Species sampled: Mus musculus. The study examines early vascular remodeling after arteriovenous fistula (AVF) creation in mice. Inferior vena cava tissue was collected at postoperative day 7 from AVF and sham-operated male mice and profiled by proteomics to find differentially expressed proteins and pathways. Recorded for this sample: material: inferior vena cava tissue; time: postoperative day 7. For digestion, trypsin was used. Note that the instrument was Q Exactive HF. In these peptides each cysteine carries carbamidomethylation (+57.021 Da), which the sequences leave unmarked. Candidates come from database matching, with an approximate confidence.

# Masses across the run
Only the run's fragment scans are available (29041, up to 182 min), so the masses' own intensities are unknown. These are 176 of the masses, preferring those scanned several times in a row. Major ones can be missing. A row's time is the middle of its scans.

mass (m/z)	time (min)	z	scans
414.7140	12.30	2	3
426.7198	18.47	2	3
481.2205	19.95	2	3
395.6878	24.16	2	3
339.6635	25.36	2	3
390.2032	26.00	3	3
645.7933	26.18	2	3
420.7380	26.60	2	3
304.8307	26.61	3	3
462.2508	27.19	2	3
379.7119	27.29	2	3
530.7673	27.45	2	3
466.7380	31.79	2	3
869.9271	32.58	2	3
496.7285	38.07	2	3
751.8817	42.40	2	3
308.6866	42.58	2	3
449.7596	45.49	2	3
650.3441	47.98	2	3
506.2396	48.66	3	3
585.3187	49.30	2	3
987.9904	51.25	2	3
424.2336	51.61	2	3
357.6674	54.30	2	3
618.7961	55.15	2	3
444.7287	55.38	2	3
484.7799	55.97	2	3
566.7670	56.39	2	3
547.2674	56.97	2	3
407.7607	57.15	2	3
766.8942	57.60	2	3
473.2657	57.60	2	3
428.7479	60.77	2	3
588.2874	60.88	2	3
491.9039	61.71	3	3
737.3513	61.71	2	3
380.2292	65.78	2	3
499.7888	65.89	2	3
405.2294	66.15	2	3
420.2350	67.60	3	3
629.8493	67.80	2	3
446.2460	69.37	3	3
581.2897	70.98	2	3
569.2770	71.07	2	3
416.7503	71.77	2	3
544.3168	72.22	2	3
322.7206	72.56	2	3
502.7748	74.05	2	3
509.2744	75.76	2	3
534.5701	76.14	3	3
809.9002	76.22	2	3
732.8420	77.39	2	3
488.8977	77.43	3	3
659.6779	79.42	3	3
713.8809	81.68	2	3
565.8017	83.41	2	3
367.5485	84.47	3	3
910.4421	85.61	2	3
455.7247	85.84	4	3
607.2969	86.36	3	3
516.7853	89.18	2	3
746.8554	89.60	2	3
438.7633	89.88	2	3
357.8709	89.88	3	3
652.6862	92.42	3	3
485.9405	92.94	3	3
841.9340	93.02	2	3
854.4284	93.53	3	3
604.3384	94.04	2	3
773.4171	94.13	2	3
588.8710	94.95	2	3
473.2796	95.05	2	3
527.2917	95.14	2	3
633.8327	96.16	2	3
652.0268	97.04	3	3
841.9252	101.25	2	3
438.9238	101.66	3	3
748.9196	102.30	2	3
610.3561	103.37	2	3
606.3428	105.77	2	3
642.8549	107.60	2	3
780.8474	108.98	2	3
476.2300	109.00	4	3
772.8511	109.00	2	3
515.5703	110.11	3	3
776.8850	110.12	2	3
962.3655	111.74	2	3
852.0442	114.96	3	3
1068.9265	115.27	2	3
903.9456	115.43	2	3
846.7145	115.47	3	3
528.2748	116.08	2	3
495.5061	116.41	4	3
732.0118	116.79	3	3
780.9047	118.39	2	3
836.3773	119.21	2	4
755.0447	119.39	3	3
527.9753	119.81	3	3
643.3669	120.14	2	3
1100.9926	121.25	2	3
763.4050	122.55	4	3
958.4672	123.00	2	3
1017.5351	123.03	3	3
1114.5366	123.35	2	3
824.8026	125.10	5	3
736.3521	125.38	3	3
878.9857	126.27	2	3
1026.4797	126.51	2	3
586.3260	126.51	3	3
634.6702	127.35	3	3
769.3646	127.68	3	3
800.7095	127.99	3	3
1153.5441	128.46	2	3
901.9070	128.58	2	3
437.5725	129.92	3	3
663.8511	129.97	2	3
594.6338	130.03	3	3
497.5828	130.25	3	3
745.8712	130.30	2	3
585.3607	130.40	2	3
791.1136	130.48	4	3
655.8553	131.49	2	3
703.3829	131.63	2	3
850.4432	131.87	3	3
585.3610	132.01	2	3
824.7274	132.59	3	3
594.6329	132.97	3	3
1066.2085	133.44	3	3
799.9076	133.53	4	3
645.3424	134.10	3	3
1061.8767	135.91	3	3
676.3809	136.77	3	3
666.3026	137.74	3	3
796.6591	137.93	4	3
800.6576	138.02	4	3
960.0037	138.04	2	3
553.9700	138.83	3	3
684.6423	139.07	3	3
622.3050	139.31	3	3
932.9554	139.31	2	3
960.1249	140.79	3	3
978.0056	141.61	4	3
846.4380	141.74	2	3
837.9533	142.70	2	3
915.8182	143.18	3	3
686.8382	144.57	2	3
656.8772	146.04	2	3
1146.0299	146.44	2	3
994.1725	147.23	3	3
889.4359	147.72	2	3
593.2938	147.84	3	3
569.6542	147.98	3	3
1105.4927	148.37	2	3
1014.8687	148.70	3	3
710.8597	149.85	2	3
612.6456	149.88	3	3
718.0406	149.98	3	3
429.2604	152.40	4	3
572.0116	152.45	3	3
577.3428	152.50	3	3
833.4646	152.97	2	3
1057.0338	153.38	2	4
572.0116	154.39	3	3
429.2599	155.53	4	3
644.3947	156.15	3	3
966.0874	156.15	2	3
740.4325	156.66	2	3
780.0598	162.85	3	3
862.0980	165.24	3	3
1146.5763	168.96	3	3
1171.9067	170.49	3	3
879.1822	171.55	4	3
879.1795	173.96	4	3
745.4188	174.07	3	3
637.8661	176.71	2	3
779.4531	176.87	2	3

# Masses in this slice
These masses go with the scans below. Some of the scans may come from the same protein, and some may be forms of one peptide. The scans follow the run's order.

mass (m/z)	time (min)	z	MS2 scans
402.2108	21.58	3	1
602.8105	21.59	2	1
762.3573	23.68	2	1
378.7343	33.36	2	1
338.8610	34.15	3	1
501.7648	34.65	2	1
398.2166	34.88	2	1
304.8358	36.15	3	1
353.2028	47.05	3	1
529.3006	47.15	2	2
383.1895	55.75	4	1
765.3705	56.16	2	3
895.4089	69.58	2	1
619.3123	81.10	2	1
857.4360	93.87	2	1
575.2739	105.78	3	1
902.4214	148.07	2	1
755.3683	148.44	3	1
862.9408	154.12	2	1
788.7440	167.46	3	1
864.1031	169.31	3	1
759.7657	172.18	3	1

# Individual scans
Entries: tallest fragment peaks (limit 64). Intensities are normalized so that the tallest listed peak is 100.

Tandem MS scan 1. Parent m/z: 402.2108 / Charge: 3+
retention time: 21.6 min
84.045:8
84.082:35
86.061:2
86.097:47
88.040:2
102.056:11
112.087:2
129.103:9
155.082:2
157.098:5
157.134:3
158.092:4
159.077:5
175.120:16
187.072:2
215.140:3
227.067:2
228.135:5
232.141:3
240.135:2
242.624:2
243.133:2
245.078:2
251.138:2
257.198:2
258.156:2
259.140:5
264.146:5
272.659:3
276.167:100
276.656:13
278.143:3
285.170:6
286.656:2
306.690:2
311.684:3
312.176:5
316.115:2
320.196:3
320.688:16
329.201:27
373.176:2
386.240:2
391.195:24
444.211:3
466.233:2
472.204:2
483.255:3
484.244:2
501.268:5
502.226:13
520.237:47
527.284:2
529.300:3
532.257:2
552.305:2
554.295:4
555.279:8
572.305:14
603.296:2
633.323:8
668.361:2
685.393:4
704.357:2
Fragment matches:
- y1+ +R, 175.12
- y2+ +T, 276.17
- y3+ +D, 391.20
- y4+ +E, 520.24
- y5+ +L, 633.32
- y6+ +A, 704.36
- b2+ +KK, 257.20
- b2++, 129.10
- b3+ +E, 386.24
- b4+ +D, 501.27
- b4++, 251.14
- b5+ +A, 572.31
- b5++, 286.66
- b6+ +L, 685.39
- y1-NH3+, 158.09
- y2-H2O+, 258.16
- y2-NH3+, 259.14
- y4-H2O+, 502.23
- b4-H2O+, 483.26
- b4-NH3+, 484.24
- b4-NH3++, 242.62
- b5-H2O+, 554.30
- b5-NH3+, 555.28
- b5-NH3++, 278.14
- b6-NH3+, 668.36
- int. DA-CO, 159.08
- int. DA, 187.07
- int. LE-CO, 215.14
- int. ED-H2O, 227.07
- int. LE, 243.13
- int. ED, 245.08
- int. EDA, 316.12
- int. KED, 373.18
- int. KEDA, 444.21
- immonium E-H2O, 84.05
- immonium K-NH3, 84.08
- immonium L/I, 86.10
- immonium D, 88.04
- immonium E, 102.06
- immonium R-NH3, 112.09
Putative peptide: KKEDALEDTR
Confidence: 0.99

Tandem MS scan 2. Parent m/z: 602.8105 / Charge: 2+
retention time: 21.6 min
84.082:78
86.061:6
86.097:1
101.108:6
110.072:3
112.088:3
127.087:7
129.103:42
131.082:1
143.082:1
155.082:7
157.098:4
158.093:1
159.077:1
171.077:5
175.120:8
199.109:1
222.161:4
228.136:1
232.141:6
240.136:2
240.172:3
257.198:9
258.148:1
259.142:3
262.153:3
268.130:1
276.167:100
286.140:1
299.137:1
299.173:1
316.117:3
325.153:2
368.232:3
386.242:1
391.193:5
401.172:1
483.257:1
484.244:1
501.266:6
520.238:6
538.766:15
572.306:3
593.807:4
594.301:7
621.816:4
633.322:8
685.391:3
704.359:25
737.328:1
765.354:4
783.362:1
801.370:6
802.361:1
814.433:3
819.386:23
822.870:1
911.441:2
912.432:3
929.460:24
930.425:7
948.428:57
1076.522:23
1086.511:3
Same neutral mass as scan 1, at another charge and at about the same time. The peaks in common include that scan's b5+, b6+, y1+, y2+, y3+, y4+, y5+ and y6+.
Fragment matches:
- y1+ +R, 175.12
- y2+ +T, 276.17
- y3+ +D, 391.19
- y4+ +E, 520.24
- y5+ +L, 633.32
- y6+ +A, 704.36
- y7+ +D, 819.39
- y8+ +E, 948.43
- y9+ +K, 1076.52
- y9++, 538.77
- b2+ +KK, 257.20
- b3+ +E, 386.24
- b4+ +D, 501.27
- b5+ +A, 572.31
- b6+ +L, 685.39
- b7+ +E, 814.43
- b8+ +D, 929.46
- y1-NH3+, 158.09
- y2-NH3+, 259.14
- y7-H2O+, 801.37
- y7-NH3+, 802.36
- y8-H2O+, 930.43
- b2-NH3+, 240.17
- b3-H2O+, 368.23
- b4-H2O+, 483.26
- b4-NH3+, 484.24
- b8-H2O+, 911.44
- b8-NH3+, 912.43
- a1+, 101.11
- precursor-H2O++, 593.81
- precursor-NH3++, 594.30
- int. KE-H2O, 240.14
- int. KE, 258.15
- int. EDA, 316.12
- immonium K-NH3, 84.08
- immonium L/I, 86.10
- immonium R-NH3, 112.09
Putative peptide: KKEDALEDTR
Confidence: 0.99

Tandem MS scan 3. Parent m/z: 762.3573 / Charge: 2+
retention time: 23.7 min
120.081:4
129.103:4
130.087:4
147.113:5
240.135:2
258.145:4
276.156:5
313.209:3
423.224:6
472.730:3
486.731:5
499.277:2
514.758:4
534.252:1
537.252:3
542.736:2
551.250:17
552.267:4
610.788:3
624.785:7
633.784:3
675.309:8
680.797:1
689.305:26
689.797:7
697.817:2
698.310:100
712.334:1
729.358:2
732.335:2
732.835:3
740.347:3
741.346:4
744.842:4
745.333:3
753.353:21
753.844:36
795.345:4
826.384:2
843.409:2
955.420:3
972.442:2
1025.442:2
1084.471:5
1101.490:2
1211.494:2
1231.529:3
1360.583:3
Fragment matches:
- y1+ +K, 147.11
- y2+ +E, 276.16
- y3+ +F, 423.22
- y4+ +E, 552.27
- y6+ +NE, 795.35
- y8+ +TE, 1025.44
- y10+ +GE, 1211.49
- b2+ +RR, 313.21
- b4+ +GE, 499.28
- b6+ +TE, 729.36
- b7+ +N, 843.41
- b8+ +E, 972.44
- b8++, 486.73
- b9+ +E, 1101.49
- b9++, 551.25
- b10++ +F, 624.79
- b11++ +E, 689.31
- y1-H2O+, 129.10
- y1-NH3+, 130.09
- y2-H2O+, 258.15
- y4-H2O+, 534.25
- y11-H2O++, 675.31
- b6-NH3+, 712.33
- b7-NH3+, 826.38
- b8-NH3+, 955.42
- b9-NH3+, 1084.47
- b9-NH3++, 542.74
- b10-NH3+, 1231.53
- b11-NH3+, 1360.58
- b11-NH3++, 680.80
- precursor-H2O++, 753.35
- precursor-NH3++, 753.84
- immonium F, 120.08
Putative peptide: RRGETENEEFEK
Confidence: 0.99

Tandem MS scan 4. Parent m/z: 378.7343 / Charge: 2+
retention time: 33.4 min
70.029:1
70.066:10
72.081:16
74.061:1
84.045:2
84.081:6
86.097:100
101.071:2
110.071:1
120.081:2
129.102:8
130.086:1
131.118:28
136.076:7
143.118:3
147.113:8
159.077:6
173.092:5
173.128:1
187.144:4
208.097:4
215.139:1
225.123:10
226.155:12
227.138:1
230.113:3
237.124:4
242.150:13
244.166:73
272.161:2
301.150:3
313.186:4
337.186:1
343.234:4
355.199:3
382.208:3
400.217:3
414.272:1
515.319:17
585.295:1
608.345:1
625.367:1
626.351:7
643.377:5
Fragment matches:
- y1+ +K, 147.11
- y2+ +P, 244.17
- y3+ +V, 343.23
- y4+ +A, 414.27
- y5+ +T, 515.32
- y6+ +Q, 643.38
- b2+ +LQ, 242.15
- y1-H2O+, 129.10
- y1-NH3+, 130.09
- y2-H2O+, 226.16
- y2-NH3+, 227.14
- y6-H2O+, 625.37
- y6-NH3+, 626.35
- y6-H2O++, 313.19
- b2-NH3+, 225.12
- int. TA, 173.09
- int. QT, 230.11
- int. TAV, 272.16
- int. QTA, 301.15
- int. QTAV, 400.22
- immonium P, 70.07
- immonium V, 72.08
- immonium T, 74.06
- immonium Q-NH3, 84.05
- immonium K-NH3, 84.08
- immonium L/I, 86.10
- immonium Q, 101.07
Putative peptide: LQTAVPK
Confidence: 0.99

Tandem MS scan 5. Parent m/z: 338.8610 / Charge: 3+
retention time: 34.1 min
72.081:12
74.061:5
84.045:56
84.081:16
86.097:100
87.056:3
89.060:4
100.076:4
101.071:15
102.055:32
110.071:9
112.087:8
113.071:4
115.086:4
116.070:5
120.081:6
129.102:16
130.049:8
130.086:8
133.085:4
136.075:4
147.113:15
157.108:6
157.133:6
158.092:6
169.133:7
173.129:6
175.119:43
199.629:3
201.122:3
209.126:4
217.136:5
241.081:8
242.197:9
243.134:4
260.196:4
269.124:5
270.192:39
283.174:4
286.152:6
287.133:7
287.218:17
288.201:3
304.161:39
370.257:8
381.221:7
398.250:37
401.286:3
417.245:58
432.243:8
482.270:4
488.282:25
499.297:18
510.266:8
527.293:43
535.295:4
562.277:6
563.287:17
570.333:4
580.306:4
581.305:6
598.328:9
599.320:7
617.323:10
Fragment matches:
- y1+ +R, 175.12
- y2+ +E, 304.16
- y3+ +L, 417.25
- y3++, 209.13
- y4+ +A, 488.28
- y5+ +E, 617.32
- b2+ +RL, 270.19
- b3+ +Q, 398.25
- b3++, 199.63
- b4+ +E, 527.29
- b5+ +A, 598.33
- y1-H2O+, 157.11
- y1-NH3+, 158.09
- y2-H2O+, 286.15
- y2-NH3+, 287.13
- b3-NH3+, 381.22
- b4-NH3+, 510.27
- b5-NH3+, 581.31
- a2+, 242.20
- a3+, 370.26
- a4+, 499.30
- a5+, 570.33
- int. LE, 243.13
- immonium E-H2O, 84.05
- immonium L/I, 86.10
- immonium Q, 101.07
- immonium E, 102.06
- immonium R-NH3, 112.09
Putative peptide: RLQEALER
Confidence: 0.99

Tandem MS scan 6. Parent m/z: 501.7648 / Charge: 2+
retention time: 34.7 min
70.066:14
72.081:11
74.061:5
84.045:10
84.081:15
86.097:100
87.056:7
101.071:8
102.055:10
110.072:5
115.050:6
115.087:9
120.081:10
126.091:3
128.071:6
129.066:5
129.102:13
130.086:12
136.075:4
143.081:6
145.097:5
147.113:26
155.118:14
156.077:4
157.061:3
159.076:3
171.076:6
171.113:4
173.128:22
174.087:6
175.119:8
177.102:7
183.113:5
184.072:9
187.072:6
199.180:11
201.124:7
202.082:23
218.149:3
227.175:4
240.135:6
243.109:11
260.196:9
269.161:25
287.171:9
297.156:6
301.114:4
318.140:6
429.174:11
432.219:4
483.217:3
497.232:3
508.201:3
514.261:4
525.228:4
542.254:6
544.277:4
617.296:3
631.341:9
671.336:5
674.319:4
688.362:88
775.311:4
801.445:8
Fragment matches:
- y1+ +K, 147.11
- y2+ +I, 260.20
- y5+ +ENQ, 631.34
- y6+ +G, 688.36
- y7+ +L, 801.45
- b2+ +GG, 115.05
- b3+ +S, 202.08
- y1-H2O+, 129.10
- y1-NH3+, 130.09
- y6-NH3+, 671.34
- b3-H2O+, 184.07
- b4-H2O+, 297.16
- b6-H2O+, 483.22
- a2+, 87.06
- a3+, 174.09
- int. GE-CO, 159.08
- int. LG, 171.11
- int. SL-CO, 173.13
- int. SL-H2O, 183.11
- int. GE, 187.07
- int. SL, 201.12
- int. NQ, 243.11
- int. GEN, 301.11
- int. GENQ, 429.17
- immonium E-H2O, 84.05
- immonium K-NH3, 84.08
- immonium L/I, 86.10
- immonium Q, 101.07
- immonium E, 102.06
Putative peptide: GGSLGENQIK
Confidence: 0.99

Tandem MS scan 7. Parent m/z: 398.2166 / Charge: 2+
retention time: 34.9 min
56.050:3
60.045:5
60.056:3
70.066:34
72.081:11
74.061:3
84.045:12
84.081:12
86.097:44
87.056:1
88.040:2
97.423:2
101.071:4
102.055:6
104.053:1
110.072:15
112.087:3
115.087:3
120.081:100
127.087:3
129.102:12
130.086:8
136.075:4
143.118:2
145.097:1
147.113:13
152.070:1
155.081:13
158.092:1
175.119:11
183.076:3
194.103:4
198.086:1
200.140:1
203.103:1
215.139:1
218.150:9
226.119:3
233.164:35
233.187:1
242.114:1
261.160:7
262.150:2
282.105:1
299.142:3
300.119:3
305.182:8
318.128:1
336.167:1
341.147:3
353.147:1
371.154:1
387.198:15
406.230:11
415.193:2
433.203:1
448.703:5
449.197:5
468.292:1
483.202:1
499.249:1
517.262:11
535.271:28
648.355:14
Fragment matches:
- y1+ +K, 147.11
- y2+ +A, 218.15
- y3+ +S, 305.18
- y4+ +T, 406.23
- y5+ +E, 535.27
- y6+ +L, 648.36
- b2+ +FL, 261.16
- y1-H2O+, 129.10
- y1-NH3+, 130.09
- y2-H2O+, 200.14
- y5-H2O+, 517.26
- a2+, 233.16
- int. ETS-H2O, 300.12
- int. ETS, 318.13
- immonium S, 60.05
- immonium T, 74.06
- immonium E-H2O, 84.05
- immonium K-NH3, 84.08
- immonium L/I, 86.10
- immonium E, 102.06
- immonium F, 120.08
Putative peptide: FLETSAK
Confidence: 0.65
Alternative assignments: FIETSAK - 0.30
I/L variants: identical fragment masses.

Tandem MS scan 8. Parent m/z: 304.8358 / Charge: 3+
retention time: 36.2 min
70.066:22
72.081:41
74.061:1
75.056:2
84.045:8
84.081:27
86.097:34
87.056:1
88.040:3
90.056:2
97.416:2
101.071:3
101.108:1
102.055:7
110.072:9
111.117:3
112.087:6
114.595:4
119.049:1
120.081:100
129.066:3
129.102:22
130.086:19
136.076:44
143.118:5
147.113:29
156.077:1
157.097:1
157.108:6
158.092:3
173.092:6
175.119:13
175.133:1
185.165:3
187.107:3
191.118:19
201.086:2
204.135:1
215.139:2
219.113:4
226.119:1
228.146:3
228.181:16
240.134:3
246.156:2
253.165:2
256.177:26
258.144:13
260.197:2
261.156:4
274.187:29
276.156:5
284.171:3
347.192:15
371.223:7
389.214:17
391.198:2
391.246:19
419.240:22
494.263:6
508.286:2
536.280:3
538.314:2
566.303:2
Fragment matches:
- y1+ +K, 147.11
- y1++, 74.06
- y2+ +E, 276.16
- y3+ +A, 347.19
- y4+ +F, 494.26
- b2+ +RV, 256.18
- b3+ +Y, 419.24
- b4+ +F, 566.30
- y1-H2O+, 129.10
- y1-NH3+, 130.09
- y2-H2O+, 258.14
- b2-NH3++, 120.08
- a2+, 228.18
- a3+, 391.25
- a4+, 538.31
- int. AE-CO, 173.09
- int. FA-CO, 191.12
- int. AE, 201.09
- int. FA, 219.11
- immonium V, 72.08
- immonium E-H2O, 84.05
- immonium K-NH3, 84.08
- immonium K, 101.11
- immonium E, 102.06
- immonium R-NH3, 112.09
- immonium Y, 136.08
Putative peptide: RVYFAEK
Confidence: 0.99

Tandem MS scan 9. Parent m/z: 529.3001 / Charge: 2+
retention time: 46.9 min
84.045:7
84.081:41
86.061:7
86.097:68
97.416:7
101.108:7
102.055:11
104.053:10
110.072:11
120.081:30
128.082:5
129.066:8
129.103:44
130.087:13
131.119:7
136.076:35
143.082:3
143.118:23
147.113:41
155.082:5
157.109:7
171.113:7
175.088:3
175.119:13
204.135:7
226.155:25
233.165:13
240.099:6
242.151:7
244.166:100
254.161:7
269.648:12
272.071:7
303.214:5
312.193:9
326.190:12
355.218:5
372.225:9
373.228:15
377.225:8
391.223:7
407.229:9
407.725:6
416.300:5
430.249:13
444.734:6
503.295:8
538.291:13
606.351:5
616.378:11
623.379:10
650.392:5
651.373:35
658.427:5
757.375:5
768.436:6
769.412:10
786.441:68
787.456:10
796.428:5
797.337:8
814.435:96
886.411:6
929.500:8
Fragment matches:
- y1+ +K, 147.11
- y2+ +P, 244.17
- y3+ +Y, 407.23
- b2+ +RP, 254.16
- b3+ +H, 391.22
- b4+ +F, 538.29
- b4++, 269.65
- b5+ +L, 651.37
- b5++, 326.19
- b6+ +Y, 814.44
- b6++, 407.73
- y1-H2O+, 129.10
- y1-NH3+, 130.09
- y2-H2O+, 226.16
- b6-H2O+, 796.43
- a5+, 623.38
- a6+, 786.44
- immonium K-NH3, 84.08
- immonium L/I, 86.10
- immonium K, 101.11
- immonium H, 110.07
- immonium F, 120.08
- immonium Y, 136.08
Putative peptide: RPHFLYPK
Confidence: 0.99

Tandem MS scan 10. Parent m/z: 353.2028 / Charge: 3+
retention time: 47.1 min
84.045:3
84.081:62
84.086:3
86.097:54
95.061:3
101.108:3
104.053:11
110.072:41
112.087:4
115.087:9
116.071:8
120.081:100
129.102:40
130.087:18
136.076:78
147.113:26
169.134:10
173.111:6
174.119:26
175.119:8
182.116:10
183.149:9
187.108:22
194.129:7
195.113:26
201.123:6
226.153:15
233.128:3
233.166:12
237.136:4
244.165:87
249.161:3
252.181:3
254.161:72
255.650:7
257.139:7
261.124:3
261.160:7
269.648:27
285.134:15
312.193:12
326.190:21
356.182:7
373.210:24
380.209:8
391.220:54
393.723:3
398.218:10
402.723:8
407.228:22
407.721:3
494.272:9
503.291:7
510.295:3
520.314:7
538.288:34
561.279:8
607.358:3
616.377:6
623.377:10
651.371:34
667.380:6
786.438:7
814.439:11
The same neutral mass as scan 9, at another charge and at about the same time. Shared peaks include scan 9's b4++, b5+, b5++, b6+, b6++, y1+, y2+ and y3+.
Fragment matches:
- y1+ +K, 147.11
- y2+ +P, 244.17
- y3+ +Y, 407.23
- y4+ +L, 520.31
- y5+ +F, 667.38
- y6++ +H, 402.72
- b2+ +RP, 254.16
- b3+ +H, 391.22
- b4+ +F, 538.29
- b4++, 269.65
- b5+ +L, 651.37
- b5++, 326.19
- b6+ +Y, 814.44
- b6++, 407.72
- y1-H2O+, 129.10
- y1-NH3+, 130.09
- y2-H2O+, 226.15
- y4-NH3+, 503.29
- b2-NH3+, 237.14
- b3-H2O+, 373.21
- b3-H2O++, 187.11
- a4+, 510.30
- a5+, 623.38
- a6+, 786.44
- int. YP-CO, 233.13
- int. FL-CO, 233.17
- int. HF-CO, 257.14
- int. YP, 261.12
- int. FL, 261.16
- int. HF, 285.13
- int. HFL, 398.22
- int. HFLY, 561.28
- immonium K-NH3, 84.08
- immonium L/I, 86.10
- immonium K, 101.11
- immonium H, 110.07
- immonium R-NH3, 112.09
- immonium F, 120.08
- immonium Y, 136.08
Putative peptide: RPHFLYPK
Confidence: 0.99

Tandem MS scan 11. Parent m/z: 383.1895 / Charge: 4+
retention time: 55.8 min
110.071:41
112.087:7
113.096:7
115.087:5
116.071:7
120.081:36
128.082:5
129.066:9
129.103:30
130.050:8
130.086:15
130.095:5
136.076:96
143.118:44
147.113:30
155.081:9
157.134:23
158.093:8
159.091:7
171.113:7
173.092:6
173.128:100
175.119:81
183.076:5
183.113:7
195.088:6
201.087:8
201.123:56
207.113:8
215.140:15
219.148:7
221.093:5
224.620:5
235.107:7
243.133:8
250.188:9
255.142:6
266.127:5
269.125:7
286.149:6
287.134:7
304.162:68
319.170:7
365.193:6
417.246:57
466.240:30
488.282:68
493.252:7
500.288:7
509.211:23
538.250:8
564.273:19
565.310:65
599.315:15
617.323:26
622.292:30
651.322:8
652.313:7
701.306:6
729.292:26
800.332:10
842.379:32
Fragment matches:
- y1+ +R, 175.12
- y2+ +E, 304.16
- y3+ +L, 417.25
- y4+ +A, 488.28
- y5+ +E, 617.32
- b2+ +IG, 171.11
- b4+ +GH, 365.19
- b6+ +GA, 493.25
- b7+ +E, 622.29
- b9+ +YG, 842.38
- y1-NH3+, 158.09
- y2-H2O+, 286.15
- y2-NH3+, 287.13
- y5-H2O+, 599.32
- a2+, 143.12
- int. GA, 129.07
- int. AE-CO, 173.09
- int. AE-H2O, 183.08
- int. GH, 195.09
- int. AE, 201.09
- int. LE-CO, 215.14
- int. YG, 221.09
- int. LE, 243.13
- int. HGA, 266.13
- immonium H, 110.07
- immonium R-NH3, 112.09
- immonium Y, 136.08
Putative peptide: IGGHGAEYGAEALER
Confidence: 0.95

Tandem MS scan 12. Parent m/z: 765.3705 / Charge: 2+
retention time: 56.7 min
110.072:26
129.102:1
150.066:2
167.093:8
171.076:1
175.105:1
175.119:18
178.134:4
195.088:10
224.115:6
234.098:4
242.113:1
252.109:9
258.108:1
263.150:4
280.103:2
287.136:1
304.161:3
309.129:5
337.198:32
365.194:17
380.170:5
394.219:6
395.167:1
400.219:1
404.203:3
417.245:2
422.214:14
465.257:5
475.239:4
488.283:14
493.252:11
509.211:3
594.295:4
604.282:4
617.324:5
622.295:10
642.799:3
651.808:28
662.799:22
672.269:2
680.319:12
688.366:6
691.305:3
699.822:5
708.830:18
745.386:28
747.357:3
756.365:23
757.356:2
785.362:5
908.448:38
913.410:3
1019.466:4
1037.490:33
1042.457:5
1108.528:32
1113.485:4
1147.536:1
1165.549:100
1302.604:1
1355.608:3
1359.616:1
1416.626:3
The same neutral mass as scan 11, at another charge. The peaks in common include that scan's b4+, b6+, b7+, y1+, y2+, y3+, y4+ and y5+.
Fragment matches:
- y1+ +R, 175.12
- y2+ +E, 304.16
- y3+ +L, 417.25
- y4+ +A, 488.28
- y5+ +E, 617.32
- y6+ +A, 688.37
- y7+ +G, 745.39
- y8+ +Y, 908.45
- y9+ +E, 1037.49
- y10+ +A, 1108.53
- y11+ +G, 1165.55
- y12+ +H, 1302.60
- y12++, 651.81
- y13++ +G, 680.32
- y14++ +G, 708.83
- b4+, 365.19
- b5+ +G, 422.21
- b6+ +A, 493.25
- b7+ +E, 622.30
- b8+ +Y, 785.36
- b10+ +GA, 913.41
- b11+ +E, 1042.46
- b12+ +A, 1113.49
- y2-NH3+, 287.14
- y3-NH3+, 400.22
- y11-H2O+, 1147.54
- y12-H2O++, 642.80
- y14-H2O++, 699.82
- b5-H2O+, 404.20
- b6-H2O+, 475.24
- b7-H2O+, 604.28
- a4+, 337.20
- a5+, 394.22
- a6+, 465.26
- precursor-H2O++, 756.37
- int. GH-CO, 167.09
- int. GH, 195.09
- int. GGH, 252.11
- int. GAE, 258.11
- int. GGHG, 309.13
- int. HGAE, 395.17
- immonium H, 110.07
Putative peptide: IGGHGAEYGAEALER
Confidence: 0.99

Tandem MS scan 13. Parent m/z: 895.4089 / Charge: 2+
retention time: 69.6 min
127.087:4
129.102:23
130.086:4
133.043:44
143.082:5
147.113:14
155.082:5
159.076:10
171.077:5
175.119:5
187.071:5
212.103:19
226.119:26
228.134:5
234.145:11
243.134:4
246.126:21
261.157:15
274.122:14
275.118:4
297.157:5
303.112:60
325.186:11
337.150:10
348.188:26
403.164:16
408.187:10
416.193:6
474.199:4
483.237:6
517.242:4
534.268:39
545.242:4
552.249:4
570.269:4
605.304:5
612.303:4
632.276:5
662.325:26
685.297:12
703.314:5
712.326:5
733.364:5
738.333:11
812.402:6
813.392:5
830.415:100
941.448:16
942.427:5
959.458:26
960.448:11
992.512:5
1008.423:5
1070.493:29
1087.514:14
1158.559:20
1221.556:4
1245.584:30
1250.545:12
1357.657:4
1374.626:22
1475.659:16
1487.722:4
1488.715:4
Fragment matches:
- y1+ +K, 147.11
- y2+ +N, 261.16
- y3+ +S, 348.19
- y4+ +W, 534.27
- y5+ +A, 605.30
- y6+ +G, 662.33
- y7+ +A, 733.36
- y8+ +P, 830.42
- y9+ +E, 959.46
- y10+ +Q, 1087.51
- y11+ +A, 1158.56
- y12+ +S, 1245.58
- y13+ +E, 1374.63
- y14+ +L, 1487.72
- b2+ +AA, 143.08
- b3+ +C, 303.11
- b4+ +L, 416.19
- b5+ +E, 545.24
- b6+ +S, 632.28
- b7+ +A, 703.31
- y1-H2O+, 129.10
- y1-NH3+, 130.09
- y4-NH3+, 517.24
- y8-H2O+, 812.40
- y8-NH3+, 813.39
- y9-H2O+, 941.45
- y9-NH3+, 942.43
- y10-NH3+, 1070.49
- b7-H2O+, 685.30
- a3+, 275.12
- int. SA, 159.08
- int. PAG, 226.12
- int. LE, 243.13
- int. CL-CO, 246.13
- int. CL, 274.12
- int. PAGA, 297.16
- int. CLE, 403.16
- int. ACLE, 474.20
- int. PAGAW, 483.24
- int. PAGAWS, 570.27
- immonium C(cam), 133.04
- y14+ M+1, 1488.72
Putative peptide: AACLESAQEPAGAWSNK
Confidence: 0.99

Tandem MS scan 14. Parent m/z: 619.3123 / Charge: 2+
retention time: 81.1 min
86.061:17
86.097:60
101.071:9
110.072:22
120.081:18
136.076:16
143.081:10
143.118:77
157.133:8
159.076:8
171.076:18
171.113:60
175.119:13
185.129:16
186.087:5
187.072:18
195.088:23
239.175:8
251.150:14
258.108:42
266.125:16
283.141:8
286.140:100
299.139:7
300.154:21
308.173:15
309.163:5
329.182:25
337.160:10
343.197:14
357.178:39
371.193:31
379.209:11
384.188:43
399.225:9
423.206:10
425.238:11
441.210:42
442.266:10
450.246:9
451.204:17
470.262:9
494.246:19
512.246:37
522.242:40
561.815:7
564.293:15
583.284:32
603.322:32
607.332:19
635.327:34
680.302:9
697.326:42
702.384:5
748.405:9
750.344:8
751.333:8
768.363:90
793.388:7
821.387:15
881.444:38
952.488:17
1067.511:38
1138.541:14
Fragment matches:
- y3+ +HLD, 384.19
- y4+ +G, 441.21
- y5+ +A, 512.25
- y6+ +A, 583.28
- y7+ +N, 697.33
- y8+ +A, 768.36
- y9+ +L, 881.44
- y10+ +A, 952.49
- y11+ +D, 1067.51
- y12+ +A, 1138.54
- b2+ +VA, 171.11
- b3+ +D, 286.14
- b4+ +A, 357.18
- b5+ +L, 470.26
- y6-H2O++, 283.14
- y7-NH3+, 680.30
- y8-NH3+, 751.33
- a2+, 143.12
- a4+, 329.18
- a5+, 442.27
- int. AA, 143.08
- int. AL-CO, 157.13
- int. AD-CO, 159.08
- int. AL, 185.13
- int. AN, 186.09
- int. AD, 187.07
- int. GH, 195.09
- int. HL, 251.15
- int. ADA, 258.11
- int. AGH, 266.13
- int. DAL, 300.15
- int. GHL, 308.17
- int. AAGH, 337.16
- int. ADAL, 371.19
- int. AGHL, 379.21
- immonium L/I, 86.10
- immonium H, 110.07
Putative peptide: VADALANAAGHLD
Confidence: 0.99

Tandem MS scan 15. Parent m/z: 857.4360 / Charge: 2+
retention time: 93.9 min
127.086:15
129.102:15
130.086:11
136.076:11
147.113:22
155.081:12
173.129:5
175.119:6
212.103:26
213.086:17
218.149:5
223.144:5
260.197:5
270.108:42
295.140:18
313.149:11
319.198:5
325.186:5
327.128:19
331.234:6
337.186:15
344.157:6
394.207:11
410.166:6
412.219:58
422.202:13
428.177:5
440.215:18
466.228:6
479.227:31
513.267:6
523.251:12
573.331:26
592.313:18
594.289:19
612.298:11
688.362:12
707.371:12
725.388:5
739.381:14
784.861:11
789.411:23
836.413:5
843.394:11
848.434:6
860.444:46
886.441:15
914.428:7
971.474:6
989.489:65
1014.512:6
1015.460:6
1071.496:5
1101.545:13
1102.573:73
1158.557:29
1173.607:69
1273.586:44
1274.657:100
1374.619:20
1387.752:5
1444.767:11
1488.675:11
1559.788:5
Fragment matches:
- y1+ +K, 147.11
- y2+ +I, 260.20
- y3+ +A, 331.23
- y5+ +NQ, 573.33
- y6+ +D, 688.36
- y7+ +T, 789.41
- y8+ +A, 860.44
- y9+ +E, 989.49
- y10+ +L, 1102.57
- y11+ +A, 1173.61
- y12+ +T, 1274.66
- y13+ +L, 1387.75
- y14+ +G, 1444.77
- y15+ +D, 1559.79
- b2+ +GP, 155.08
- b3+ +D, 270.11
- b4+ +G, 327.13
- b5+ +L, 440.22
- b7+ +TA, 612.30
- b8+ +L, 725.39
- y1-H2O+, 129.10
- y1-NH3+, 130.09
- y9-H2O+, 971.47
- b5-H2O+, 422.20
- b6-H2O+, 523.25
- b7-H2O+, 594.29
- b8-H2O+, 707.37
- b9-H2O+, 836.41
- a2+, 127.09
- a5+, 412.22
- precursor-H2O++, 848.43
- int. PD, 213.09
Putative peptide: GPDGLTALEATDNQAIK
Confidence: 0.99

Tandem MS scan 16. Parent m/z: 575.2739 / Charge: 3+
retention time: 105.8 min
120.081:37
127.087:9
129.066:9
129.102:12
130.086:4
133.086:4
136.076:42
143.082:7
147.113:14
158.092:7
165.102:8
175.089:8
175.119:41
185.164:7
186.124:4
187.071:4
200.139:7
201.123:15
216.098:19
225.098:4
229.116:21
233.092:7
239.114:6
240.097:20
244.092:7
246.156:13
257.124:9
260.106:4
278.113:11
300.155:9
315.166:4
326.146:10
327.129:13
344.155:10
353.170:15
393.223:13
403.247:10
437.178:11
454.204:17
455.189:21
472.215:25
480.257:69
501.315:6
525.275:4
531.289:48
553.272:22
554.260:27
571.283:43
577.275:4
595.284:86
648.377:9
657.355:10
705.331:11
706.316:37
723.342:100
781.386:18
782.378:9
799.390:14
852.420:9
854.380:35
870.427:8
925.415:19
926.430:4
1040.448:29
Fragment matches:
- y1+ +R, 175.12
- y2+ +A, 246.16
- y3+ +F, 393.22
- y4+ +S, 480.26
- y5+ +D, 595.28
- y6+ +Q, 723.34
- y7+ +M, 854.38
- y8+ +A, 925.42
- y9+ +D, 1040.45
- y10++ +L, 577.28
- b2+ +QQ, 257.12
- b3+ +S, 344.16
- b4+ +Q, 472.22
- b5+ +V, 571.28
- b7+ +LD, 799.39
- b8+ +A, 870.43
- y1-NH3+, 158.09
- y6-H2O+, 705.33
- y6-NH3+, 706.32
- y6-H2O++, 353.17
- b2-H2O+, 239.11
- b2-NH3+, 240.10
- b3-H2O+, 326.15
- b3-NH3+, 327.13
- b4-H2O+, 454.20
- b4-NH3+, 455.19
- b5-H2O+, 553.27
- b5-NH3+, 554.26
- b7-H2O+, 781.39
- b7-NH3+, 782.38
- b8-H2O+, 852.42
- int. DA, 187.07
- int. LD-CO, 201.12
- int. QS, 216.10
- int. LD, 229.12
- int. QD, 244.09
- int. MQ, 260.11
- int. LDA, 300.16
- int. SQV, 315.17
- immonium F, 120.08
Putative peptide: QQSQVLDAMQDSFAR
Confidence: 0.99

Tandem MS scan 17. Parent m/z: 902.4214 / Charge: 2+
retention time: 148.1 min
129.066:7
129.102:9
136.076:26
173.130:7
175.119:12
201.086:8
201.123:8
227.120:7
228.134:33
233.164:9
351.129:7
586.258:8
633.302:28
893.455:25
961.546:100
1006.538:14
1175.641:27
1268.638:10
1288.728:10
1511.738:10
Fragment matches:
- y1+ +R, 175.12
- y5+, 633.30
- y7+ +FI, 893.46
- y8+ +L, 1006.54
- y10+ +DF, 1268.64
- immonium Y, 136.08
Putative peptide: YEDQDFLFIPTMER
Confidence: 0.90

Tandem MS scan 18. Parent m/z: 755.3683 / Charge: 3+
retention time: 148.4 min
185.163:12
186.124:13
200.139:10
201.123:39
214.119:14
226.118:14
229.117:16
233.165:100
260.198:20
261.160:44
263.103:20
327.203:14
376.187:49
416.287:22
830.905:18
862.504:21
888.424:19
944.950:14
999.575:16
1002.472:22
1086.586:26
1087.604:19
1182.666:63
Fragment matches:
- y2+ +LK, 260.20
- y4+ +GV, 416.29
- y8+, 862.50
- y10+ +SH, 1086.59
- y15++, 830.91
- y16++ +D, 888.42
- y18++ +DL, 1002.47
- b2+ +IF, 261.16
- b3+ +D, 376.19
- a2+, 233.17
- int. LS, 201.12
- int. DL, 229.12
- int. FD, 263.10
Putative peptide: IFDLDGDECLSHGEFLGVLK
Confidence: 0.90

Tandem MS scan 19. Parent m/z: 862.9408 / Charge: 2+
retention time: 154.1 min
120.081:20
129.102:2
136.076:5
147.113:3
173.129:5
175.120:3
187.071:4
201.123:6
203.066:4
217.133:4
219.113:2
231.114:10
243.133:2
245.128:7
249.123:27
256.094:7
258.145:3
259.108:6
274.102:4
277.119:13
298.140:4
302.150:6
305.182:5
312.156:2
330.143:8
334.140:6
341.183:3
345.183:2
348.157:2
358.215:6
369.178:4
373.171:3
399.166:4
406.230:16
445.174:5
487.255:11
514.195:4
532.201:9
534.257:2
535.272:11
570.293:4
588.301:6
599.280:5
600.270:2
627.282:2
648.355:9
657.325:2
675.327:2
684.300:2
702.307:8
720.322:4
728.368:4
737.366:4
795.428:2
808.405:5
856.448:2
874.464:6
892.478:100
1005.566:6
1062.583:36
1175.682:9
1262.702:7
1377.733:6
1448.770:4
Fragment matches:
- y1+ +K, 147.11
- y3+ +SA, 305.18
- y4+ +T, 406.23
- y5+ +E, 535.27
- y6+ +L, 648.36
- y7+ +F, 795.43
- y8+ +P, 892.48
- y9+ +I, 1005.57
- y10+ +G, 1062.58
- y11+ +L, 1175.68
- y12+ +S, 1262.70
- y13+ +D, 1377.73
- y14+ +A, 1448.77
- b2+ +EF, 277.12
- b3+ +A, 348.16
- b7+, 720.32
- y1-H2O+, 129.10
- y2-NH3+, 201.12
- y8-H2O+, 874.46
- b2-H2O+, 259.11
- b3-H2O+, 330.14
- b4-H2O+, 445.17
- b5-H2O+, 532.20
- b7-H2O+, 702.31
- a2+, 249.12
- int. AD, 187.07
- int. DS, 203.07
- int. PF-CO, 217.13
- int. FA, 219.11
- int. LE, 243.13
- int. PF, 245.13
- int. ADS-H2O, 256.09
- int. SLG, 258.15
- int. ADS, 274.10
- int. FAD, 334.14
- int. IPF, 358.22
- int. DSLG, 373.17
- int. PFLE, 487.26
- int. PFLET, 588.30
- immonium F, 120.08
Putative peptide: EFADSLGIPFLETSAK
Confidence: 0.99

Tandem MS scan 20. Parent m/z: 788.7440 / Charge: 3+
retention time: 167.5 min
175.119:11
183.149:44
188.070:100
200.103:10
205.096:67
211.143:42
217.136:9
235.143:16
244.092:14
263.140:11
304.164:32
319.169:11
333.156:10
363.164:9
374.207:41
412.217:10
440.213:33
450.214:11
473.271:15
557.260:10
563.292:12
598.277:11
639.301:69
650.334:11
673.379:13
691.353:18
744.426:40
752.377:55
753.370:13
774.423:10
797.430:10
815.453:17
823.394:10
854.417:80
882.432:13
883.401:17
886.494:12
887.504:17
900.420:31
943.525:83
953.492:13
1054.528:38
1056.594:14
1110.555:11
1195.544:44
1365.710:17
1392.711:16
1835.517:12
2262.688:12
Fragment matches:
- y1+ +R, 175.12
- y3+ +SG, 319.17
- y4+ +M, 450.21
- y5+ +L, 563.29
- y6+ +Q, 691.35
- y7+ +Y, 854.42
- y8+ +V, 953.49
- y9+ +T, 1054.53
- y12+ +PLQ, 1392.71
- b3+ +FAN, 333.16
Putative peptide: FANSLPINDPLQTVYQLMSGR
Confidence: 0.90

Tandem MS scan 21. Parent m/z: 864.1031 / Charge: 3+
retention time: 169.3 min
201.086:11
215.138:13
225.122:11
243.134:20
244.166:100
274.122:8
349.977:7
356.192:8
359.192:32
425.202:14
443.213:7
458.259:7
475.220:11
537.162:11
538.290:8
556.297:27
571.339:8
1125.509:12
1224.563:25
Fragment matches:
- y2+ +PK, 244.17
- y3+ +D, 359.19
- y4+ +V, 458.26
- y5+ +L, 571.34
- y9+, 1125.51
- y10+ +V, 1224.56
- b2+ +EL, 243.13
- b4+ +EA, 443.21
- b5+ +L, 556.30
- b2-H2O+, 225.12
- b4-H2O+, 425.20
- b5-H2O+, 538.29
- a2+, 215.14
- int. EA, 201.09
- int. IQN, 356.19
- int. M(ox)LVD, 475.22
Putative peptide: ELEALIQNLENVVEDYM(ox)LVDPK
Confidence: 0.90

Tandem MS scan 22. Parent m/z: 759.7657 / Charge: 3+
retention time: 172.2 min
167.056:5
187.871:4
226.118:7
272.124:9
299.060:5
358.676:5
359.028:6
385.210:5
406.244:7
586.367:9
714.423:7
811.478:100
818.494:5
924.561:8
Fragment matches:
- y5+, 586.37
- y6+ +Q, 714.42
- y7+ +P, 811.48
- y7++, 406.24
- y8+ +L, 924.56
- b3+ +DGV, 272.12
- b4+ +L, 385.21
- int. PQ, 226.12
Putative peptide: DGVLLCQLLNNLLPQAINLR
Confidence: 0.90

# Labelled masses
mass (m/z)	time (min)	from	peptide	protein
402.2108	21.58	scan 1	KKEDALEDTR	Clu
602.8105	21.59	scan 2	KKEDALEDTR	Clu
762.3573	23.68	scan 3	RRGETENEEFEK	Cald1
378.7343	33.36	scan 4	LQTAVPK	Cald1
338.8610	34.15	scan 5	RLQEALER	Cald1
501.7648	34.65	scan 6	GGSLGENQIK	a variant or close relative of Cald1
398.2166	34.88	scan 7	FLETSAK (I or L uncertain)	Rab1a (or a close relative)
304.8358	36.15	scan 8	RVYFAEK	Crip2
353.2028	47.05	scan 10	RPHFLYPK	Clu
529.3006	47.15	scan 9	RPHFLYPK	Clu
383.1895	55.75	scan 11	IGGHGAEYGAEALER	Hba (or a close relative)
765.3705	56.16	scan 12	IGGHGAEYGAEALER	Hba (or a close relative)
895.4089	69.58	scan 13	AACLESAQEPAGAWSNK	Hdlbp
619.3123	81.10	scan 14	VADALANAAGHLD	a variant or close relative of Hba
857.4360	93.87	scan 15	GPDGLTALEATDNQAIK	Mtpn
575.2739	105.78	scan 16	QQSQVLDAMQDSFAR	Clu
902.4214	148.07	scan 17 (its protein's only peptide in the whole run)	YEDQDFLFIPTMER	Gp6 (rests on one peptide)
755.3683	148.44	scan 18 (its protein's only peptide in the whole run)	IFDLDGDECLSHGEFLGVLK	Micu2 (rests on one peptide)
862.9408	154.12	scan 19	EFADSLGIPFLETSAK	Rab1a
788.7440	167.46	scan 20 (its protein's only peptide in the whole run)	FANSLPINDPLQTVYQLMSGR	Sec16a (rests on one peptide)
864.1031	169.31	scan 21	ELEALIQNLENVVEDYM(ox)LVDPK	Hdlbp
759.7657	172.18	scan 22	DGVLLCQLLNNLLPQAINLR	Vav1

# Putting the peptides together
- Scans 1, 2, 9, 10 and 16: 3 peptides of Clusterin (Clu, Q06890). These scans cover residues 79-88, 167-181 and 214-221 of its 448 residues.
- Scans 3, 4, 5 and 6: 4 peptides of Caldesmon 1 (Cald1, E9QA15) or of its close relatives.
- Scans 7 and 19: 2 peptides of Ras-related protein Rab-1A (Rab1a, P62821). These scans cover residues 141-156 of its 205 residues. 1 of the peptides could also come from a close relative.
- Scans 11, 12 and 14: 2 peptides of Hemoglobin subunit alpha (Hba, P01942) or of its close relatives.
- Scans 13 and 21: 2 peptides of Vigilin (Hdlbp, Q8VDJ3). These scans cover residues 51-67 and 789-810 of its 1268 residues.